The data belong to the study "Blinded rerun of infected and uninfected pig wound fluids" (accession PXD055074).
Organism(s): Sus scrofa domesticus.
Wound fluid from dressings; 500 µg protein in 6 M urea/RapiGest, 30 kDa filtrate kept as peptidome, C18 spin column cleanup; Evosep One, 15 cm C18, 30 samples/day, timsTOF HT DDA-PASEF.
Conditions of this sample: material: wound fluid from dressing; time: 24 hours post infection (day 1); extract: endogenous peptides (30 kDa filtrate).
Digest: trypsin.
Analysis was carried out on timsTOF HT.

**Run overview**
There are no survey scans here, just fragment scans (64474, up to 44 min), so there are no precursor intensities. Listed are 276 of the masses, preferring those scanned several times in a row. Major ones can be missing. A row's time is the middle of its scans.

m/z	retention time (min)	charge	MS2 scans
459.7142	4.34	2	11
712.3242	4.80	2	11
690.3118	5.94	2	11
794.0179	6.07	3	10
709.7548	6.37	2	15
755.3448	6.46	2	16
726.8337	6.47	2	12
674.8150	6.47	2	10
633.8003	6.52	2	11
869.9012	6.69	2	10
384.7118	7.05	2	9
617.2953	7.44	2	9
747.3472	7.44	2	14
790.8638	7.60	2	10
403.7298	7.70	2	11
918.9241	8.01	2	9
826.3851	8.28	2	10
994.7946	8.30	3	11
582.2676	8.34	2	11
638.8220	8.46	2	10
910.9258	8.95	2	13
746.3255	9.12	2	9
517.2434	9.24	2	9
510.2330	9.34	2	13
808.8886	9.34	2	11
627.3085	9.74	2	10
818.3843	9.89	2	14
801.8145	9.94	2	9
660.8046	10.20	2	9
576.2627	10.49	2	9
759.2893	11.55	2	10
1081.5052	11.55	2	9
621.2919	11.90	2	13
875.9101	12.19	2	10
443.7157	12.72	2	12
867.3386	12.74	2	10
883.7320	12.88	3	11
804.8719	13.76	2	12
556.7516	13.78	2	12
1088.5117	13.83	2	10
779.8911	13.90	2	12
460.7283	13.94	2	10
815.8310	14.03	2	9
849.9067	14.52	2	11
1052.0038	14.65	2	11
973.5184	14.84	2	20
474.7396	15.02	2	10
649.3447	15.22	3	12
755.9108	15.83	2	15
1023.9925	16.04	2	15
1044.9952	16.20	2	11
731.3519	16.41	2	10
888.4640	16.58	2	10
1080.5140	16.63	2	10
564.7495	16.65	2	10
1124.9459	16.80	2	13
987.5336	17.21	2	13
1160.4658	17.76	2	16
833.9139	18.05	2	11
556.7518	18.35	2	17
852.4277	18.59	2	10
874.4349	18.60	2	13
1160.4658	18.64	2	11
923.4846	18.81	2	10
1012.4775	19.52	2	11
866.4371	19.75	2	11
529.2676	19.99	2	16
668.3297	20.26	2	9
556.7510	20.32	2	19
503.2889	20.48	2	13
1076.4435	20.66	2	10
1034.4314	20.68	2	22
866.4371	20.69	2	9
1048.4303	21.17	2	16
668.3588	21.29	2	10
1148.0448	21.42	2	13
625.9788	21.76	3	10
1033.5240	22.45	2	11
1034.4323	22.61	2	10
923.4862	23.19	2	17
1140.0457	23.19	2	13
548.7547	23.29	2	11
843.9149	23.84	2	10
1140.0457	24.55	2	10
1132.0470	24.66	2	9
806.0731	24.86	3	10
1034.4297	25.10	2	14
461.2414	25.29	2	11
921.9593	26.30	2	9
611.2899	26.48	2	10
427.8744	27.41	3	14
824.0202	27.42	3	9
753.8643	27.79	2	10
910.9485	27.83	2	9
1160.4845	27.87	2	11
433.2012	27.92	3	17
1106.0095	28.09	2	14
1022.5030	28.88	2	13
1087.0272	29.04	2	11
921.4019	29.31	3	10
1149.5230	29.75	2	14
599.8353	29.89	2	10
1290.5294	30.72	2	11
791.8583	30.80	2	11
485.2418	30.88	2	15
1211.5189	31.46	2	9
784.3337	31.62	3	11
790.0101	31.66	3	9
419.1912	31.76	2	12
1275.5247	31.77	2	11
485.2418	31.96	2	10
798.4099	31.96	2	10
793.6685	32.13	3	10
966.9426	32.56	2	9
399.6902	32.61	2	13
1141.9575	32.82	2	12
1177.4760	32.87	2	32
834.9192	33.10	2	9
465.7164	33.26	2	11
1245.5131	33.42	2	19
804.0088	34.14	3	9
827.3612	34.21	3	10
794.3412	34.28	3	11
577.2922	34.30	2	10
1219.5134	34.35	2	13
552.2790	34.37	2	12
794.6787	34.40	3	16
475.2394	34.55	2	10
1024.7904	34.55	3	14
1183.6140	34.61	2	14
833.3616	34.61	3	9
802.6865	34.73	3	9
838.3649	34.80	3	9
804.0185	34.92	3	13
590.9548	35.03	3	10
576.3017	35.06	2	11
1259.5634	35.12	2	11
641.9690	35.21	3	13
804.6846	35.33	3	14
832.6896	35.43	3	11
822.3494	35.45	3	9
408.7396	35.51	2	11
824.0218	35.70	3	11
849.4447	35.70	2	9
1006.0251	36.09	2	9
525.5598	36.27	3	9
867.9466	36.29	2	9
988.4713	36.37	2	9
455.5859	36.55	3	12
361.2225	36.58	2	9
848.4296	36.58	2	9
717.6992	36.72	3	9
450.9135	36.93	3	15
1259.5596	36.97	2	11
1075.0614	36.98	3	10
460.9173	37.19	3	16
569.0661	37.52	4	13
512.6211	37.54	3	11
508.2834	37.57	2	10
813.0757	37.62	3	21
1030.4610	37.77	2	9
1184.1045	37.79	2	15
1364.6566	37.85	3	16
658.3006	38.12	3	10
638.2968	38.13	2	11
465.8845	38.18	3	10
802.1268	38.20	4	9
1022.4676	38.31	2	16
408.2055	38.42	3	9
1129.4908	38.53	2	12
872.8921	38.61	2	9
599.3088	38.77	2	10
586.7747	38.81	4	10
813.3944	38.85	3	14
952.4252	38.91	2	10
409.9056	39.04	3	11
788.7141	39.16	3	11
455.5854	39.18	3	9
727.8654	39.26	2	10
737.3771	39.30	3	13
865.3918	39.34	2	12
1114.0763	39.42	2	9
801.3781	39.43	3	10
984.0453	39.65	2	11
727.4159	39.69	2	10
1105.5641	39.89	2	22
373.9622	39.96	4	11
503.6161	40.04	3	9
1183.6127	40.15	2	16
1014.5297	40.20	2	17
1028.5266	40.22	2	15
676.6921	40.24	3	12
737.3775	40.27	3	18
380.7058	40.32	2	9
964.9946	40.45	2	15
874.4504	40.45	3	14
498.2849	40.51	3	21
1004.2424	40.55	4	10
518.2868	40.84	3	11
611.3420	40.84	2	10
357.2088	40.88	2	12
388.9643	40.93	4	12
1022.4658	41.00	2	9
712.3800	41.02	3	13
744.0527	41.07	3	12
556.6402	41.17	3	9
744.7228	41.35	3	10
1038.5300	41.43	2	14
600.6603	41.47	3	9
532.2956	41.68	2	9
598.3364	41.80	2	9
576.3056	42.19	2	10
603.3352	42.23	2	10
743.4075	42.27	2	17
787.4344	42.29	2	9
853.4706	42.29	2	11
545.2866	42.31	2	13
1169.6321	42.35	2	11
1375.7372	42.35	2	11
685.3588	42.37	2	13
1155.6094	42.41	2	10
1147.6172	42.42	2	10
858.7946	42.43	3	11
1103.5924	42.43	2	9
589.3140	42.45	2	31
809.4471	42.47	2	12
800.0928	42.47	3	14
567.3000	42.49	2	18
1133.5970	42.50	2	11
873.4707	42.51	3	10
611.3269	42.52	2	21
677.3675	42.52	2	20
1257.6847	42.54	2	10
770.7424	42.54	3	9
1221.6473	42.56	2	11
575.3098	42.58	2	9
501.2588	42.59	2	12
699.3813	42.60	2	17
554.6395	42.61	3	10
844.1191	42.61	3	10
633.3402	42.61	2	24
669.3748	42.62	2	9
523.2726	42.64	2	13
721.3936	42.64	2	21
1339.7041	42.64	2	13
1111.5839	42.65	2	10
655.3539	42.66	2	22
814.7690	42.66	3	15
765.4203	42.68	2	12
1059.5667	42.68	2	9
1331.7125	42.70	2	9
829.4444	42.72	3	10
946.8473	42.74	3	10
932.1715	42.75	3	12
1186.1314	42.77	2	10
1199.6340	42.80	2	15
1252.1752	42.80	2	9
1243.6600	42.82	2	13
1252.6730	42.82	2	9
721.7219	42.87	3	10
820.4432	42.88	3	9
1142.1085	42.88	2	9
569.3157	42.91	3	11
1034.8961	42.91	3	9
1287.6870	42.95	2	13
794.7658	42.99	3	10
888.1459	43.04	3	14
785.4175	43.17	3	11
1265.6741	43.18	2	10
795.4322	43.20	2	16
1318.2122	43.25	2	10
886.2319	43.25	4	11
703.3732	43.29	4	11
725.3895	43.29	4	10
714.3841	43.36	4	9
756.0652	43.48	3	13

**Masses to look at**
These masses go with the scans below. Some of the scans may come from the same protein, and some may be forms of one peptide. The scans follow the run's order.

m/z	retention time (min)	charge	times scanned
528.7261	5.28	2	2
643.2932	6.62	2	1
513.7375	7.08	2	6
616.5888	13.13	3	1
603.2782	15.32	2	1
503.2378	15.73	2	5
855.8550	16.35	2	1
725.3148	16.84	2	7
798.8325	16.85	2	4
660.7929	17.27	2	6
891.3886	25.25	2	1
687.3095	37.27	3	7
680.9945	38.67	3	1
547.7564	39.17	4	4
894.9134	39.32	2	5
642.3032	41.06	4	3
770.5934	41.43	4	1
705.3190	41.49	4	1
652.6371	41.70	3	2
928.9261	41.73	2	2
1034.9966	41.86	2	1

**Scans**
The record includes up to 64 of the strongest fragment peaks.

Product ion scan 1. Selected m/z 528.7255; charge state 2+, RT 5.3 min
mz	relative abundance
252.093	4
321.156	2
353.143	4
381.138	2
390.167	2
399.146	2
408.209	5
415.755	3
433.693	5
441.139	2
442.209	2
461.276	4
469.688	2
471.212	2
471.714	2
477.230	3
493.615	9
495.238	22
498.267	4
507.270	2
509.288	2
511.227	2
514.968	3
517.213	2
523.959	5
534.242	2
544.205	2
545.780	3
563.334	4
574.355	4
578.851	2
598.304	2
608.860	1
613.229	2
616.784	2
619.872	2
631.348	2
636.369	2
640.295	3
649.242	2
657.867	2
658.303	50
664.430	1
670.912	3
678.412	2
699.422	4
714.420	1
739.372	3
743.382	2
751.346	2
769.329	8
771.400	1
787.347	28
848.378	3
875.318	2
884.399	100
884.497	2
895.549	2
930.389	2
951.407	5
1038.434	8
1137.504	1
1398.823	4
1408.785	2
ID: DGPEYSSSSK
Estimated probability: 0.99
Protein: Fibrinogen alpha chain (A0A8D1JIP8)
Fragment ions:
- b3-H2O, 252.093
- b4-H2O, 381.138
- internal PEY, 390.167
- b4, 399.146
- y4, 408.209
- y8-H2O++, 433.693
- y9++, 471.212
- y5-H2O, 477.230
- y5, 495.238
- b5-H2O, 544.205
- y6-H2O, 640.295
- b6, 649.242
- y6, 658.303
- y7-H2O, 769.329
- y7, 787.347
- y8, 884.399

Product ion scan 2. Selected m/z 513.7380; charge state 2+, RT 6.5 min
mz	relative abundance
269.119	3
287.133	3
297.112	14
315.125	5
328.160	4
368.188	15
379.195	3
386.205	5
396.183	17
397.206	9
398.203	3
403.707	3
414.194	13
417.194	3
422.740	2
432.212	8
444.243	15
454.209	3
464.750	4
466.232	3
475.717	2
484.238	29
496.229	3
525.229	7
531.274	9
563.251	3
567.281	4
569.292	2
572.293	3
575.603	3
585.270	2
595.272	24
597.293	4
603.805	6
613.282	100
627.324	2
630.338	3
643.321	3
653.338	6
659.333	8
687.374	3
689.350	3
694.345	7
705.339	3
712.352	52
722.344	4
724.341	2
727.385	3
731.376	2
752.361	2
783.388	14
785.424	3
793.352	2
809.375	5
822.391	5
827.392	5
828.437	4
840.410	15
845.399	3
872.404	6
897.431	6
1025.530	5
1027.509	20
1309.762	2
ID: EGGAVESKSY
Estimated probability: 0.99
Protein: Fibrinogen alpha chain (A0A8D1JIP8)
Fragment ions:
- a4, 287.133
- b4, 315.125
- y3-H2O, 379.195
- a5, 386.205
- b5-H2O, 396.183
- y3, 397.206
- b5, 414.194
- internal VESK, 444.243
- y4-H2O, 466.232
- y4, 484.238
- b6-H2O, 525.229
- y5-H2O, 595.272
- y5, 613.282
- y6-H2O, 694.345
- y6, 712.352
- y7, 783.388
- y8-H2O, 822.391
- b9-H2O, 827.392
- y8, 840.410
- b9, 845.399
- y9, 897.431

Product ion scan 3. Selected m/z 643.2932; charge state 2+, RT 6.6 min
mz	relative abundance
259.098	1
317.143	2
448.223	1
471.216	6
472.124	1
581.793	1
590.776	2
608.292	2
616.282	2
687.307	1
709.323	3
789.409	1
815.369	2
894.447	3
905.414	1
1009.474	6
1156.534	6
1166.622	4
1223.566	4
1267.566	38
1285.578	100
ID: EFDGKTHPGGPGS
Estimated probability: 0.99
Protein: Fibrinogen alpha chain (A0A8D1JIP8)
Fragment ions:
- y4, 317.143
- y6, 471.216
- b12++, 590.776
- y8, 709.323
- b7, 815.369
- y10, 894.447
- y11, 1009.474
- y12, 1156.534
- precursor, 1285.578

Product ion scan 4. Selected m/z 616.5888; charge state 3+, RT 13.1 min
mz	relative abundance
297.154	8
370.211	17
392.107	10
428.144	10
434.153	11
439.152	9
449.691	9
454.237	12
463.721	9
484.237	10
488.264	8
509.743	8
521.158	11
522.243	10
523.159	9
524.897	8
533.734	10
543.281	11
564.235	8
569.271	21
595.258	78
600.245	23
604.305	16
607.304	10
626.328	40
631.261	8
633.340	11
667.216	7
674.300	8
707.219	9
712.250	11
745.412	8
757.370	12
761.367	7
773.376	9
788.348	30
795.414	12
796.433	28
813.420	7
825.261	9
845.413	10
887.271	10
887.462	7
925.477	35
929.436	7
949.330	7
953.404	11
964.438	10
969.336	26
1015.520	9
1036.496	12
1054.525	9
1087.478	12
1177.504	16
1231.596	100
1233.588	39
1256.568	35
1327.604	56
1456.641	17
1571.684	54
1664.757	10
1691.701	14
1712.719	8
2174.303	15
ID: M[Oxidation]EDEADSEEGLDLKGGH
Estimated probability: 0.99
Protein: Fibrinogen alpha chain (A0A8D1JIP8)
Fragment ions:
- y7++, 370.211
- b3, 392.107
- y9-H2O++, 454.237
- b4, 521.158
- precursor-CH4SO+++, 595.258
- y6, 626.328
- b6, 707.219
- y8, 796.433
- y9, 925.477
- y10-H2O, 1036.496
- y10, 1054.525
- y12, 1256.568
- y13, 1327.604
- y14, 1456.641
- y15, 1571.684

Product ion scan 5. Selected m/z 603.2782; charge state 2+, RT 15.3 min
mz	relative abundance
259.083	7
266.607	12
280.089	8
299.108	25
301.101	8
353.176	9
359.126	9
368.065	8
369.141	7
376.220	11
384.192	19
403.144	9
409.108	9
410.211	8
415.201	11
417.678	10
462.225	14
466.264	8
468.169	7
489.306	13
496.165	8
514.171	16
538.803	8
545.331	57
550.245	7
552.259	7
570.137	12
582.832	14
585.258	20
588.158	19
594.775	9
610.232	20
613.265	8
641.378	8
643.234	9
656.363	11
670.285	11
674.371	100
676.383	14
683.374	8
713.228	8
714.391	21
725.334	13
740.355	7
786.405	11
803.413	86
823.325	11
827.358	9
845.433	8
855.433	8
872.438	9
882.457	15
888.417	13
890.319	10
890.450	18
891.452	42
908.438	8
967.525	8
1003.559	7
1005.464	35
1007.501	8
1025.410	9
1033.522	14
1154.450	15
ID: EADSEEGLDLK
Estimated probability: 0.99
Protein: Fibrinogen alpha chain (A0A8D1JIP8)
Fragment ions:
- b4, 403.144
- b5-H2O, 514.171
- y5, 545.331
- precursor-NH3++, 594.775
- y6-H2O, 656.363
- y6, 674.371
- y7, 803.413
- y8-H2O, 872.438
- y8, 890.450
- y9, 1005.464

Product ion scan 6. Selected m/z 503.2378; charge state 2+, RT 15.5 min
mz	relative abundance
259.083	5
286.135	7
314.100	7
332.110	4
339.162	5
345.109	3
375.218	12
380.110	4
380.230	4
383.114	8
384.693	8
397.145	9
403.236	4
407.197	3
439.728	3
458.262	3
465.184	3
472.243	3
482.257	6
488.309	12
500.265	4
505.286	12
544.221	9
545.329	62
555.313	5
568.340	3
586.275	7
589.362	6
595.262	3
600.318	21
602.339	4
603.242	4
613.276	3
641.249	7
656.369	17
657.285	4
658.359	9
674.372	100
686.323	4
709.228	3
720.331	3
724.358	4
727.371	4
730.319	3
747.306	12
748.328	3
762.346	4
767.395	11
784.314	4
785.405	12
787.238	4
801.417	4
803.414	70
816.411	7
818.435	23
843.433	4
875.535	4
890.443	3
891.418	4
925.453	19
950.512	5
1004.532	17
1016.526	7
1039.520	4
Compared with scan 5, the neutral mass is about 200.08 Da lighter. The peaks in common include that scan's y5, y6, y7 and y8.
ID: DSEEGLDLK
Estimated probability: 0.99
Protein: Fibrinogen alpha chain (A0A8D1JIP8)
Fragment ions:
- b3-H2O, 314.100
- b3, 332.110
- y3, 375.218
- y4, 488.309
- y5, 545.329
- y6-H2O, 656.369
- y6, 674.372
- y7-H2O, 785.405
- y7, 803.414
- y8, 890.443

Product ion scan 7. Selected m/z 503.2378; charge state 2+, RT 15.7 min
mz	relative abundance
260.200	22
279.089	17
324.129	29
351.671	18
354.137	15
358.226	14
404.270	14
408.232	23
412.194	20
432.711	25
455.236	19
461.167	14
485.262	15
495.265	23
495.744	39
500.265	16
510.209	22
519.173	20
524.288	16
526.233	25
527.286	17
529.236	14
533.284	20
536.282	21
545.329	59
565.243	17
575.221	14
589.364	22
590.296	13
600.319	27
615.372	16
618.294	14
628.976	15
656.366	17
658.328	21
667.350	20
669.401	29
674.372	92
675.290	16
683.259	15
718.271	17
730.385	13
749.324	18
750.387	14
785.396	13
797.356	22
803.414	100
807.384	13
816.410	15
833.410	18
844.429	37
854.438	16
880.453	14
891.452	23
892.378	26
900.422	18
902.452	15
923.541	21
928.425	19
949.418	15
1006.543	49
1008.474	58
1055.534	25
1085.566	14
Same precursor as scan 6 and at about the same time. Recurring here: scan 6's y5, y6 and y7.
ID: DSEEGLDLK
Estimated probability: 0.99
Protein: Fibrinogen alpha chain (A0A8D1JIP8)
Fragment ions:
- y2, 260.200
- y5, 545.329
- y6-H2O, 656.366
- y6, 674.372
- y7-H2O, 785.396
- y7, 803.414

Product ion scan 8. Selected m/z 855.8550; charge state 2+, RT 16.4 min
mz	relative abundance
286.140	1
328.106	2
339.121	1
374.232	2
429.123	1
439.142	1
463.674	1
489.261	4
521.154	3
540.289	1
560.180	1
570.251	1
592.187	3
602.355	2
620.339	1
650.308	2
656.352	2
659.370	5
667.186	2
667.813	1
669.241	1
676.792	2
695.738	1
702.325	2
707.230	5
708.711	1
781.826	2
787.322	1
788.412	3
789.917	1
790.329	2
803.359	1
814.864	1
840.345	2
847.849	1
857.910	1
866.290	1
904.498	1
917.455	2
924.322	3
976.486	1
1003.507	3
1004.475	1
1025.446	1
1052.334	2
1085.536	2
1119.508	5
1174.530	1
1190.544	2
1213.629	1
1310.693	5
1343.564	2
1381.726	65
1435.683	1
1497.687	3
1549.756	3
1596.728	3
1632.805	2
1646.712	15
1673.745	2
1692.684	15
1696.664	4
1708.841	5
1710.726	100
Against scan 4, the neutral mass is about 137.05 Da lighter. Recurring here: scan 4's b4 and b6. Moved by the same mass: that scan's y8 to 659.370 (y7 here), y9 to 788.412 (y8 here), y10 to 917.455 (y9 here), y12 to 1119.508 (y11 here), y13 to 1190.544 (y12 here).
ID: M[Oxidation]EDEADSEEGLDLKGG
Estimated probability: 0.90
Protein: Fibrinogen alpha chain (A0A8D1JIP8)
Fragment ions:
- y5, 489.261
- b4, 521.154
- b5, 592.187
- y6, 602.355
- y7, 659.370
- b6, 707.230
- y8, 788.412
- y9, 917.455
- y10, 1004.475
- b9, 1052.334
- y11, 1119.508
- y12, 1190.544

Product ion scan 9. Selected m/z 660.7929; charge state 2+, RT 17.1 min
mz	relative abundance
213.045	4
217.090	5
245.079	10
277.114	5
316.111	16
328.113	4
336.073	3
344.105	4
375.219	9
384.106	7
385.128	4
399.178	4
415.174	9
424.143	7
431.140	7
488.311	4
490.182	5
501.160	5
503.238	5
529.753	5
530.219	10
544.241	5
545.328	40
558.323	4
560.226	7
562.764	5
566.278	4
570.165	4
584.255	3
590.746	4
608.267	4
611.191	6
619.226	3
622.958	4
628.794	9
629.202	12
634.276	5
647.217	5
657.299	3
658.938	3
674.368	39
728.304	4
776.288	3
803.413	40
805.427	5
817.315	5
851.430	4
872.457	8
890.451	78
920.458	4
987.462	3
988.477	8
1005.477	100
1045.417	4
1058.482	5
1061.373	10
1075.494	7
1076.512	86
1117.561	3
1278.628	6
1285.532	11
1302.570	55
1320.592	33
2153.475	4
Compared with scan 5, the neutral mass is about 115.03 Da heavier. The peaks in common include scan 5's y5, y6, y7, y8 and y9.
ID: DEADSEEGLDLK
Estimated probability: 0.99
Protein: Fibrinogen alpha chain (A0A8D1JIP8)
Fragment ions:
- b2, 245.079
- b3, 316.111
- y3, 375.219
- b4, 431.140
- y4, 488.311
- y9++, 503.238
- y10-H2O++, 529.753
- y5, 545.328
- b6-H2O, 629.202
- b6, 647.217
- y6, 674.368
- y7, 803.413
- y8, 890.451
- y9-H2O, 987.462
- y9, 1005.477
- y10-H2O, 1058.482
- b10, 1061.373
- y10, 1076.512

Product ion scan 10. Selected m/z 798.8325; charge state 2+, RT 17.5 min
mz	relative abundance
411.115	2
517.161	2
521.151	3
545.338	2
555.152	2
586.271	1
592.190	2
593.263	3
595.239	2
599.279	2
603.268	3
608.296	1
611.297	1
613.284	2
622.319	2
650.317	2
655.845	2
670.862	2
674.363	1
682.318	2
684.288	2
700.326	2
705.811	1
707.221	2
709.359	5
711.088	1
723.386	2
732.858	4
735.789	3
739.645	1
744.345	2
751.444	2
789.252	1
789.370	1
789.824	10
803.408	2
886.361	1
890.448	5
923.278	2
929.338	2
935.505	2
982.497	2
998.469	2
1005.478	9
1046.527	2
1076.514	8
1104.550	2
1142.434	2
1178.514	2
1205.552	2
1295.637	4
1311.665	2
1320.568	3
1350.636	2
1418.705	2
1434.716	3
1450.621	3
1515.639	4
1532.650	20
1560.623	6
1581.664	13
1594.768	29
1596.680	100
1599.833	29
Against scan 8, this peptide measures about 114.05 Da lighter. Recurring here: scan 8's b4, b5 and b6. Shifted by that mass: scan 8's y7 to 545.338 (y5 here), y8 to 674.363 (y6 here), y9 to 803.408 (y7 here), y10 to 890.448 (y8 here), y11 to 1005.478 (y9 here).
ID: M[Oxidation]EDEADSEEGLDLK
Estimated probability: 0.90
Protein: Fibrinogen alpha chain (A0A8D1JIP8)
Fragment ions:
- b4, 521.151
- y5, 545.338
- b5, 592.190
- y6, 674.363
- b6, 707.221
- precursor-H2O++, 789.824
- y7, 803.408
- y8, 890.448
- b8, 923.278
- y9, 1005.478
- y10, 1076.514
- y11, 1205.552
- y12, 1320.568

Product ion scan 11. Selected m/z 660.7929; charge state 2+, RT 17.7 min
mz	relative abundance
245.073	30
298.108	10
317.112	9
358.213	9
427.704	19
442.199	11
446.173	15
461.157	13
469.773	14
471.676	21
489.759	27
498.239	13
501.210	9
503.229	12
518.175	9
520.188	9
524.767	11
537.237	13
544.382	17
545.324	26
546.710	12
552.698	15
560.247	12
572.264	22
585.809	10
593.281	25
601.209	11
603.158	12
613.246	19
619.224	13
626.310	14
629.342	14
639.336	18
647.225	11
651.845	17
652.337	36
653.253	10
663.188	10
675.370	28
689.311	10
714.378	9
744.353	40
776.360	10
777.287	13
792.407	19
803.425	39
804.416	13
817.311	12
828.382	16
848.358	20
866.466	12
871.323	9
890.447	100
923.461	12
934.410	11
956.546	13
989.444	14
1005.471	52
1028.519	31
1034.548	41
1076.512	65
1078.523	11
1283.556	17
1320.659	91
The same precursor as scan 9. Shared peaks include scan 9's b2, b6, y5, y7, y8, y9 and y10.
ID: DEADSEEGLDLK
Estimated probability: 0.99
Protein: Fibrinogen alpha chain (A0A8D1JIP8)
Fragment ions:
- b2, 245.073
- b3-H2O, 298.108
- b5, 518.175
- y5, 545.324
- a6, 619.224
- b6, 647.225
- y7, 803.425
- y8, 890.447
- y9, 1005.471
- y10, 1076.512

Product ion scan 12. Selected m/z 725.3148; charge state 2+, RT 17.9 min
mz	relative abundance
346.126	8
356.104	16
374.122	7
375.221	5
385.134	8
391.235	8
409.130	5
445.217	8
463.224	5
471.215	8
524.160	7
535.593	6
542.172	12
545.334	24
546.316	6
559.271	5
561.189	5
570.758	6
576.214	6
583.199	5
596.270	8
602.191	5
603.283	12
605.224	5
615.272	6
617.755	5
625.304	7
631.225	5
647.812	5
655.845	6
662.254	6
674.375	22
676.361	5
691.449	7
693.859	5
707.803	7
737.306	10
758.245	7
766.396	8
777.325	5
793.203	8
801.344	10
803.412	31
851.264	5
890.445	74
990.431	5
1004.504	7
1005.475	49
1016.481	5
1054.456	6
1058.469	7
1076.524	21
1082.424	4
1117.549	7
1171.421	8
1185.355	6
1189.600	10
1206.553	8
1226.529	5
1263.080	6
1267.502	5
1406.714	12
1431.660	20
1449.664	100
Compared with scan 9, this peptide measures about 129.04 Da heavier. Shared peaks include scan 9's y3, y5, y6, y7, y8, y9 and y10. Moved by the same mass: that scan's b2 to 374.122 (b3 here).
ID: EDEADSEEGLDLK
Estimated probability: 0.99
Protein: Fibrinogen alpha chain (A0A8D1JIP8)
Fragment ions:
- a3, 346.126
- b3-H2O, 356.104
- b3, 374.122
- y3, 375.221
- b5-H2O, 542.172
- y5, 545.334
- y11++, 603.283
- y6, 674.375
- b7-H2O, 758.245
- y7, 803.412
- y8, 890.445
- y9, 1005.475
- y10, 1076.524

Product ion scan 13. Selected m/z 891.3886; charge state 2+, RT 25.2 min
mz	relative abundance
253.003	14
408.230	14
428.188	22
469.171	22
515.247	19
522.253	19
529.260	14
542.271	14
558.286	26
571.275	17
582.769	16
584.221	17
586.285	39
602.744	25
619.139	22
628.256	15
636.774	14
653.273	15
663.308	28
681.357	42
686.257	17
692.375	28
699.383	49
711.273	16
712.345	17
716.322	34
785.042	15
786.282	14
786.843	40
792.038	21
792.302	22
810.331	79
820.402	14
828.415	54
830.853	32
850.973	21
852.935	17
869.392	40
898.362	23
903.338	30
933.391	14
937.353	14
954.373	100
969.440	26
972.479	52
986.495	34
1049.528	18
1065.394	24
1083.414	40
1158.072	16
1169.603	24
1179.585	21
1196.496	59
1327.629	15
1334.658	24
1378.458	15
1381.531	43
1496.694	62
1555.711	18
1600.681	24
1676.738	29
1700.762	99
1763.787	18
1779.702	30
ID: GTAGDALIEGSPEEGSEY
Estimated probability: 0.90
Protein: Fibrinogen alpha chain (A0A8D1JIP8)
Fragment ions:
- a7, 558.286
- y5, 584.221
- b7, 586.285
- b8-H2O, 681.357
- y7-H2O, 792.302
- y7, 810.331
- b9, 828.415
- y9, 954.373
- b11, 972.479
- y10-H2O, 1065.394
- y10, 1083.414
- y11, 1196.496
- b17, 1600.681

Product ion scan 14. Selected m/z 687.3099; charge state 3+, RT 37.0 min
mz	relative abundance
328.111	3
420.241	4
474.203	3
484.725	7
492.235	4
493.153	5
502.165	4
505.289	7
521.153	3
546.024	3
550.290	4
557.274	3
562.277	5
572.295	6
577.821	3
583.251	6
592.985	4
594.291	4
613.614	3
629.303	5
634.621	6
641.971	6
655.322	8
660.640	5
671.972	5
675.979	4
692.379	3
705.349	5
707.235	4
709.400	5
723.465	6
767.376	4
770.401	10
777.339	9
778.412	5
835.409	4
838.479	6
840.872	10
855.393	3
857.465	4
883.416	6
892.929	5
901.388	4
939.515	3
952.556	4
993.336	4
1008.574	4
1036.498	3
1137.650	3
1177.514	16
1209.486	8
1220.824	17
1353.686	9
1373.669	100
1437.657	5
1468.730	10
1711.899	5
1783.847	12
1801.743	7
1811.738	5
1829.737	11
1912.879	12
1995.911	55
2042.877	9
Relative to scan 4, the neutral mass is about 212.16 Da heavier. The peaks in common include that scan's b4. Shifted by that mass: that scan's y6 to 838.479 (y8 here), y8 to 1008.574 (y10 here), y12 to 1468.730 (y14 here), y15 to 1783.847 (y17 here).
ID: M[Oxidation]EDEADSEEGLDLKGGHVI
Estimated probability: 0.99
Protein: Fibrinogen alpha chain (A0A8D1JIP8)
Fragment ions:
- b4, 521.153
- y7, 723.465
- y15++, 770.401
- y8, 838.479
- y17-H2O++, 883.416
- y10, 1008.574
- y13, 1353.686
- y14, 1468.730
- y17, 1783.847
- b17-H2O, 1811.738
- b17, 1829.737
- y18, 1912.879

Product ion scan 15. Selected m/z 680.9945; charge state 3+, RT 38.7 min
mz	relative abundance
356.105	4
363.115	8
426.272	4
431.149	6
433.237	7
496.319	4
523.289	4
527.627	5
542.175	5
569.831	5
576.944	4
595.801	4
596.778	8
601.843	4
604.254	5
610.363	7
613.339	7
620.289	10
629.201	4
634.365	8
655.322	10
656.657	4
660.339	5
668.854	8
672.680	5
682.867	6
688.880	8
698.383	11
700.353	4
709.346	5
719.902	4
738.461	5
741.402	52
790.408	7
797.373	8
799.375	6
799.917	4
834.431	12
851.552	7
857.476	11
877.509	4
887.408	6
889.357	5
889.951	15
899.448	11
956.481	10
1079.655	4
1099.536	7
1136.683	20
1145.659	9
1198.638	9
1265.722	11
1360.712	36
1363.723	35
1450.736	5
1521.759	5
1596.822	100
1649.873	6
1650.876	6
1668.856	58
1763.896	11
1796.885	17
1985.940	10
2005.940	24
Compared with scan 12, this peptide measures about 591.35 Da heavier. Moved by the same mass: that scan's y5 to 1136.683 (y11 here), y6 to 1265.722 (y12 here), y9 to 1596.822 (y15 here).
ID: EDEADSEEGLDLKGGHVIK
Estimated probability: 0.99
Protein: Fibrinogen alpha chain (A0A8D1JIP8)
Fragment ions:
- b3-H2O, 356.105
- y8++, 426.272
- y4, 496.319
- b5-H2O, 542.175
- y6, 610.363
- b6-H2O, 629.201
- y13-H2O++, 688.880
- y7, 738.461
- y14++, 741.402
- y15-NH3++, 790.408
- y16++, 834.431
- y8, 851.552
- y17-H2O++, 889.951
- y18++, 956.481
- y10, 1079.655
- y11, 1136.683
- y12, 1265.722
- y15, 1596.822
- y16-H2O, 1649.873
- y16-H2O 13C, 1650.876
- y17, 1796.885

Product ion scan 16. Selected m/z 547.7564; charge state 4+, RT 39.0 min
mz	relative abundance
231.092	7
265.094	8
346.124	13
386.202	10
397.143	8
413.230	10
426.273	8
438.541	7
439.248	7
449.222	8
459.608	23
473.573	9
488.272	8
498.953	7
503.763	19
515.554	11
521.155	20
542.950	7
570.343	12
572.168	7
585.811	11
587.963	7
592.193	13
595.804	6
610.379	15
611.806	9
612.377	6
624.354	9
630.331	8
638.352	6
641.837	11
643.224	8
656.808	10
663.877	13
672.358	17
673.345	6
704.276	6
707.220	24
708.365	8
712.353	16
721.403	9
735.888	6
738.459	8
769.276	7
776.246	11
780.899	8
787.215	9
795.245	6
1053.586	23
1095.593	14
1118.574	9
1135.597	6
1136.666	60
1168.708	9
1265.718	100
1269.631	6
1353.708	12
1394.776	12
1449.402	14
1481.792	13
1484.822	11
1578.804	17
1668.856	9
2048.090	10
Relative to scan 14, the neutral mass is about 128.09 Da heavier. The peaks in common include that scan's b4. Moved by the same mass: that scan's y10 to 1136.666 (y11 here), y13 to 1481.792 (y14 here).
ID: M[Oxidation]EDEADSEEGLDLKGGHVIK
Estimated probability: 0.90
Protein: Fibrinogen alpha chain (A0A8D1JIP8)
Fragment ions:
- internal SEE, 346.124
- y8++, 426.273
- b4, 521.155
- b5, 592.193
- y12-H2O++, 624.354
- b6-CH4SO, 643.224
- b6, 707.220
- y7, 738.459
- b7-H2O, 776.246
- y11, 1136.666
- y12, 1265.718
- y13, 1394.776
- y14, 1481.792
- y15-H2O, 1578.804

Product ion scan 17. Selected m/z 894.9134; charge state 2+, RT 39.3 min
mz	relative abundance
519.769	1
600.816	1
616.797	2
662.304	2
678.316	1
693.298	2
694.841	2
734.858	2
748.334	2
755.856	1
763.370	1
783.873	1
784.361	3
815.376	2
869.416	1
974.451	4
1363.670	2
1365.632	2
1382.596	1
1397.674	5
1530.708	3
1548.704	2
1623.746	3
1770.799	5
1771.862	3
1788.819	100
Against scan 3, the neutral mass is about 503.24 Da heavier. The peaks in common include scan 3's b7. Moved by the same mass: scan 3's y6 to 974.451 (y11 here), y10 to 1397.674 (y15 here).
ID: EFDGKTHPGGPGSDLAGF
Estimated probability: 0.90
Protein: Fibrinogen alpha chain (A0A8D1JIP8)
Fragment ions:
- b6, 678.316
- b15++, 748.334
- y8, 763.370
- b16++, 783.873
- b7, 815.376
- y11, 974.451
- b14, 1382.596
- y15, 1397.674
- b16-H2O, 1548.704
- b17, 1623.746
- precursor, 1788.819

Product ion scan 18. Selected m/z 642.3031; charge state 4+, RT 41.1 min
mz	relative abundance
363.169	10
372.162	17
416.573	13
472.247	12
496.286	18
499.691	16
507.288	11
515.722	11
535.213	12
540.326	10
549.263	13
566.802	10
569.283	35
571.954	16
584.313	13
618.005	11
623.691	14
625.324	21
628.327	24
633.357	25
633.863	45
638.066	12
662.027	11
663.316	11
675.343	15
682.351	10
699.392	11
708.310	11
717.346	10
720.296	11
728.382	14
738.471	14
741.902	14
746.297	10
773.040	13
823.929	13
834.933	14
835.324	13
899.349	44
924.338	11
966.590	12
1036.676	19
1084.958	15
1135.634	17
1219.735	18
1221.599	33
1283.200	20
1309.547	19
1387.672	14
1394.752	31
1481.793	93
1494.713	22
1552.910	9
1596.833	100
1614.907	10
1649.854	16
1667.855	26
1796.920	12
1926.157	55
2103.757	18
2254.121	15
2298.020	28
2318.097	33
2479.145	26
Relative to scan 16, this peptide measures about 378.19 Da heavier. The peaks in common include scan 16's y7, y13 and y14. Shifted by that mass: that scan's b4 to 899.349 (b7 here).
ID: SYKM[Oxidation]EDEADSEEGLDLKGGHVIK
Estimated probability: 0.90
Protein: Fibrinogen alpha chain (A0A8D1JIP8)
Fragment ions:
- y10++, 540.326
- y12++, 633.357
- y7, 738.471
- b7, 899.349
- y9, 966.590
- y13, 1394.752
- y14, 1481.793
- y15, 1596.833
- y16-H2O, 1649.854
- y16, 1667.855
- y17, 1796.920
- y22, 2479.145

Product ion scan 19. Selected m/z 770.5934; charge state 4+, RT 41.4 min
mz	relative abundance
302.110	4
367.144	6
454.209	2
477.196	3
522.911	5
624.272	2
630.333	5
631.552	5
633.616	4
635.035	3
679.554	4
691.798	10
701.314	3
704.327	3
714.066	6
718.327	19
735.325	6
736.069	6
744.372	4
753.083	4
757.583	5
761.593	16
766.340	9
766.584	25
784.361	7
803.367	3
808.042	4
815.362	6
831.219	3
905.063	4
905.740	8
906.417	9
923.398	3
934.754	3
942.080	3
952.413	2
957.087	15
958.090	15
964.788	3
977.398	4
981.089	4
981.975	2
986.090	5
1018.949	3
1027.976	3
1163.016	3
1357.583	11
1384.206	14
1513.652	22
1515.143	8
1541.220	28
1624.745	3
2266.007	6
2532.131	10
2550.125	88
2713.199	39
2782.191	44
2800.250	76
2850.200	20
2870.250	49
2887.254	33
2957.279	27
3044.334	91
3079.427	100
ID: EFDGKTHPGGPGSDLAGFFHPDGPEYSSSS
Estimated probability: 0.30
Protein: Fibrinogen alpha chain (A0A8D1JIP8), if the peptide is right
Fragment ions:
- y4, 367.144
- internal PEYS, 477.196
- b16+++, 522.911
- b14++, 691.798
- precursor-NH3++++, 766.340
- precursor-NH3++++ 13C, 766.584
- b17-H2O++, 803.367
- b7, 815.362
- b26+++, 905.063
- b9-NH3, 952.413
- b20-H2O++, 1018.949
- b20++, 1027.976
- y14, 1513.652
- b25-H2O, 2532.131
- b25, 2550.125
- b26, 2713.199
- b27-H2O, 2782.191
- b27, 2800.250
- b28-NH3, 2870.250
- b28, 2887.254
- b29-NH3, 2957.279

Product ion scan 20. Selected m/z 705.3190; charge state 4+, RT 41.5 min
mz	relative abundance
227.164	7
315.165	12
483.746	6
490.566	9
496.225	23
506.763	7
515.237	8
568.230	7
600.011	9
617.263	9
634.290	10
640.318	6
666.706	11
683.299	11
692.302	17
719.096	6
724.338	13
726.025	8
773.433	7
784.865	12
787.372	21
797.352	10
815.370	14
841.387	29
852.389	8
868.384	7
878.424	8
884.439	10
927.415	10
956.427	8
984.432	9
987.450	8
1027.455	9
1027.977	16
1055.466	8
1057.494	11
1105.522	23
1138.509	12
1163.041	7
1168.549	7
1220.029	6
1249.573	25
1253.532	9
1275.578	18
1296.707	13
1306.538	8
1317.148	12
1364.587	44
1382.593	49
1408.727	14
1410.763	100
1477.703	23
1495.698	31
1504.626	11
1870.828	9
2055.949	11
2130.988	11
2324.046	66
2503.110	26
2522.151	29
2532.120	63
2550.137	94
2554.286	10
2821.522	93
ID: EFDGKTHPGGPGSDLAGFFHPDGPEYS
Estimated probability: 0.80
Protein: Fibrinogen alpha chain (A0A8D1JIP8), if the peptide is right
Fragment ions:
- b13++, 634.290
- b14-NH3++, 683.299
- a7, 787.372
- b7-H2O, 797.352
- b7, 815.370
- b20++, 1027.977
- b11-H2O, 1105.522
- b13-H2O, 1249.573
- b25++, 1275.578
- b14-H2O, 1364.587
- b14, 1382.593
- b15, 1495.698
- b23, 2324.046
- a25, 2522.151
- b25-H2O, 2532.120
- b25, 2550.137

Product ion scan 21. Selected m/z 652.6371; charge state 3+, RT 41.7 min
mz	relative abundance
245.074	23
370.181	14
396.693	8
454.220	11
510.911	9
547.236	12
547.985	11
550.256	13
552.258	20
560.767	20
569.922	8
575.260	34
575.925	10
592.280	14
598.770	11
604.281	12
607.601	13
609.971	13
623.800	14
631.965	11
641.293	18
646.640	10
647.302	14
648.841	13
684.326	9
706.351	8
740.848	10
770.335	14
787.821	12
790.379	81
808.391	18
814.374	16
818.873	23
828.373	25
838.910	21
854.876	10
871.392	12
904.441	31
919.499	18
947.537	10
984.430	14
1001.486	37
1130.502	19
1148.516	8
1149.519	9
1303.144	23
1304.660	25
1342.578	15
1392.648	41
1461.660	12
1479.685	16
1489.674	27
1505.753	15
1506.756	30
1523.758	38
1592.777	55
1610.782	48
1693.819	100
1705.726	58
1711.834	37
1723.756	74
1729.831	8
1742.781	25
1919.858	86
ID: DETSLSRDPFPDFFSPV
Estimated probability: 0.60
Protein: Fibrinogen alpha chain (A0A8D1JIP8), if the peptide is right
Fragment ions:
- b2, 245.074
- internal PFPDF, 604.281
- precursor-H2O+++, 646.640
- y7-H2O, 790.379
- y7, 808.391
- b14-H2O++, 818.873
- b15++, 871.392
- b9-NH3, 984.430
- b10-H2O, 1130.502
- b10, 1148.516
- y10-H2O, 1149.519
- b12-H2O, 1342.578
- y12-H2O, 1392.648
- b13-H2O, 1489.674
- y13-H2O, 1505.753
- y13, 1523.758
- y14-H2O, 1592.777
- y14, 1610.782
- y15-H2O, 1693.819
- y15, 1711.834
- b15-H2O, 1723.756

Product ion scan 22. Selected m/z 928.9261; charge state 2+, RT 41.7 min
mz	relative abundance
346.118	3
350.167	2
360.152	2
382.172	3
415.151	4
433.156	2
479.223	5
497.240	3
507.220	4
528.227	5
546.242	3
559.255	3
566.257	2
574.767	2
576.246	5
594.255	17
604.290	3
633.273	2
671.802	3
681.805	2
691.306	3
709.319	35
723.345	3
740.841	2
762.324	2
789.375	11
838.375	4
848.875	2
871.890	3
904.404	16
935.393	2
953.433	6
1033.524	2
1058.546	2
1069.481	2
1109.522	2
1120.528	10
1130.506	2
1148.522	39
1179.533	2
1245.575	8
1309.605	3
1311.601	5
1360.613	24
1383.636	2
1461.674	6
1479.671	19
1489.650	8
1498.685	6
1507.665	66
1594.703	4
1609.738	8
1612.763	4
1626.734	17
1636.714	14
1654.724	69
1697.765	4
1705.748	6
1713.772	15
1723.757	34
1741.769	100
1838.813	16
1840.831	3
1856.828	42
ID: DETSLSRDPFPDFFSP
Estimated probability: 0.99
Protein: Fibrinogen alpha chain (A0A8D1JIP8)
Fragment ions:
- y3, 350.167
- b4-H2O, 415.151
- b4, 433.156
- y4, 497.240
- internal FPDF, 507.220
- b5-H2O, 528.227
- b5, 546.242
- b10-NH3++, 566.257
- b10++, 574.767
- y5-H2O, 594.255
- b6, 633.273
- b12-H2O++, 671.802
- y6-H2O, 691.306
- y6, 709.319
- b7, 789.375
- y7-H2O, 838.375
- b8, 904.404
- y8, 953.433
- a10, 1120.528
- b10-H2O, 1130.506
- b10, 1148.522
- b11, 1245.575
- y11, 1311.601
- b12, 1360.613
- a13, 1479.671
- b13-H2O, 1489.650
- b13, 1507.665
- y14, 1612.763
- a14, 1626.734
- b14-H2O, 1636.714
- b14, 1654.724
- a15, 1713.772
- b15-H2O, 1723.757
- b15, 1741.769
- precursor, 1856.828

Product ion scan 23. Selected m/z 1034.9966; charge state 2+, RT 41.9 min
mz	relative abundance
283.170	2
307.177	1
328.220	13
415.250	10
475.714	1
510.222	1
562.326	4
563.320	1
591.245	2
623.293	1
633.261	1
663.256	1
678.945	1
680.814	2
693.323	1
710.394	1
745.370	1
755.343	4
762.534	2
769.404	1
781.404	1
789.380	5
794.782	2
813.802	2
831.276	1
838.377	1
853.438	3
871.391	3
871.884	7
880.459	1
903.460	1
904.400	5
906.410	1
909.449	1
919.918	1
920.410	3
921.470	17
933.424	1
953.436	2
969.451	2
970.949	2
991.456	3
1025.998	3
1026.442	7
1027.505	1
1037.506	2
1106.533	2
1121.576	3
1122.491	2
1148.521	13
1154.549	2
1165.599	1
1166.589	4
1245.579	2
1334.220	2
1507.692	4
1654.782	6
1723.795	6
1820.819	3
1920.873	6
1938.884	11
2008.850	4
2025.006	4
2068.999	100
Against scan 22, the neutral mass is about 212.14 Da heavier. Shared peaks include scan 22's b6, b7, b8, b10, b11 and b13. Moved by the same mass: that scan's y6 to 921.470 (y8 here), y8 to 1165.599 (y10 here).
ID: DETSLSRDPFPDFFSPVL
Estimated probability: 0.99
Protein: Fibrinogen alpha chain (A0A8D1JIP8)
Fragment ions:
- y3, 328.220
- y4, 415.250
- y5, 562.326
- b11++, 623.293
- b6, 633.261
- b12++, 680.814
- b7, 789.380
- y15-H2O++, 853.438
- b15++, 871.391
- y8-H2O, 903.460
- b8, 904.400
- b16++, 919.918
- y8, 921.470
- b17++, 969.451
- precursor-H2O++, 1025.998
- b10, 1148.521
- y10, 1165.599
- b11, 1245.579
- b13, 1507.692
- b16-H2O, 1820.819
- b17-NH3, 1920.873
- precursor, 2068.999

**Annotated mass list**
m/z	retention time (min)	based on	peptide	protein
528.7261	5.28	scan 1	DGPEYSSSSK	Fibrinogen alpha chain (A0A8D1JIP8)
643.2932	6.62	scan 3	EFDGKTHPGGPGS	Fibrinogen alpha chain (A0A8D1JIP8)
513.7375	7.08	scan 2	EGGAVESKSY	Fibrinogen alpha chain (A0A8D1JIP8)
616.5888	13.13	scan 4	M[Oxidation]EDEADSEEGLDLKGGH	Fibrinogen alpha chain (A0A8D1JIP8)
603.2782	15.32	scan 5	EADSEEGLDLK	Fibrinogen alpha chain (A0A8D1JIP8)
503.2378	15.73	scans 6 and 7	DSEEGLDLK	Fibrinogen alpha chain (A0A8D1JIP8)
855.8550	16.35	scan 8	M[Oxidation]EDEADSEEGLDLKGG	Fibrinogen alpha chain (A0A8D1JIP8)
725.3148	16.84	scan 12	EDEADSEEGLDLK	Fibrinogen alpha chain (A0A8D1JIP8)
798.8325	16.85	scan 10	M[Oxidation]EDEADSEEGLDLK	Fibrinogen alpha chain (A0A8D1JIP8)
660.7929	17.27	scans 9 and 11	DEADSEEGLDLK	Fibrinogen alpha chain (A0A8D1JIP8)
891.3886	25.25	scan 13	GTAGDALIEGSPEEGSEY	Fibrinogen alpha chain (A0A8D1JIP8)
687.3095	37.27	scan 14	M[Oxidation]EDEADSEEGLDLKGGHVI	Fibrinogen alpha chain (A0A8D1JIP8)
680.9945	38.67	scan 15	EDEADSEEGLDLKGGHVIK	Fibrinogen alpha chain (A0A8D1JIP8)
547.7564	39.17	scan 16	M[Oxidation]EDEADSEEGLDLKGGHVIK	Fibrinogen alpha chain (A0A8D1JIP8)
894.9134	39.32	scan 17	EFDGKTHPGGPGSDLAGF	Fibrinogen alpha chain (A0A8D1JIP8)
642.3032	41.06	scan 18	SYKM[Oxidation]EDEADSEEGLDLKGGHVIK	Fibrinogen alpha chain (A0A8D1JIP8)
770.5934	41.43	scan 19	EFDGKTHPGGPGSDLAGFFHPDGPEYSSSS (only a guess)	Fibrinogen alpha chain (A0A8D1JIP8), if the peptide is right
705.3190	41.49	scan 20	EFDGKTHPGGPGSDLAGFFHPDGPEYS (uncertain)	Fibrinogen alpha chain (A0A8D1JIP8), if the peptide is right
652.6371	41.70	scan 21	DETSLSRDPFPDFFSPV (uncertain)	Fibrinogen alpha chain (A0A8D1JIP8), if the peptide is right
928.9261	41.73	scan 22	DETSLSRDPFPDFFSP	Fibrinogen alpha chain (A0A8D1JIP8)
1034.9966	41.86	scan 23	DETSLSRDPFPDFFSPVL	Fibrinogen alpha chain (A0A8D1JIP8)

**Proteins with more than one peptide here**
- Scans 1, 2, 3, 4, 5, 6, 7, 8, 9, 10, 11, 12, 13, 14, 15, 16, 17, 18, 22 and 23: 18 peptides of Fibrinogen alpha chain (A0A8D1JIP8). These scans cover residues 582-599, 601-618, 622-631, 647-677 and 817-834 of its 923 residues. Scans 19, 20 and 21 may belong here too.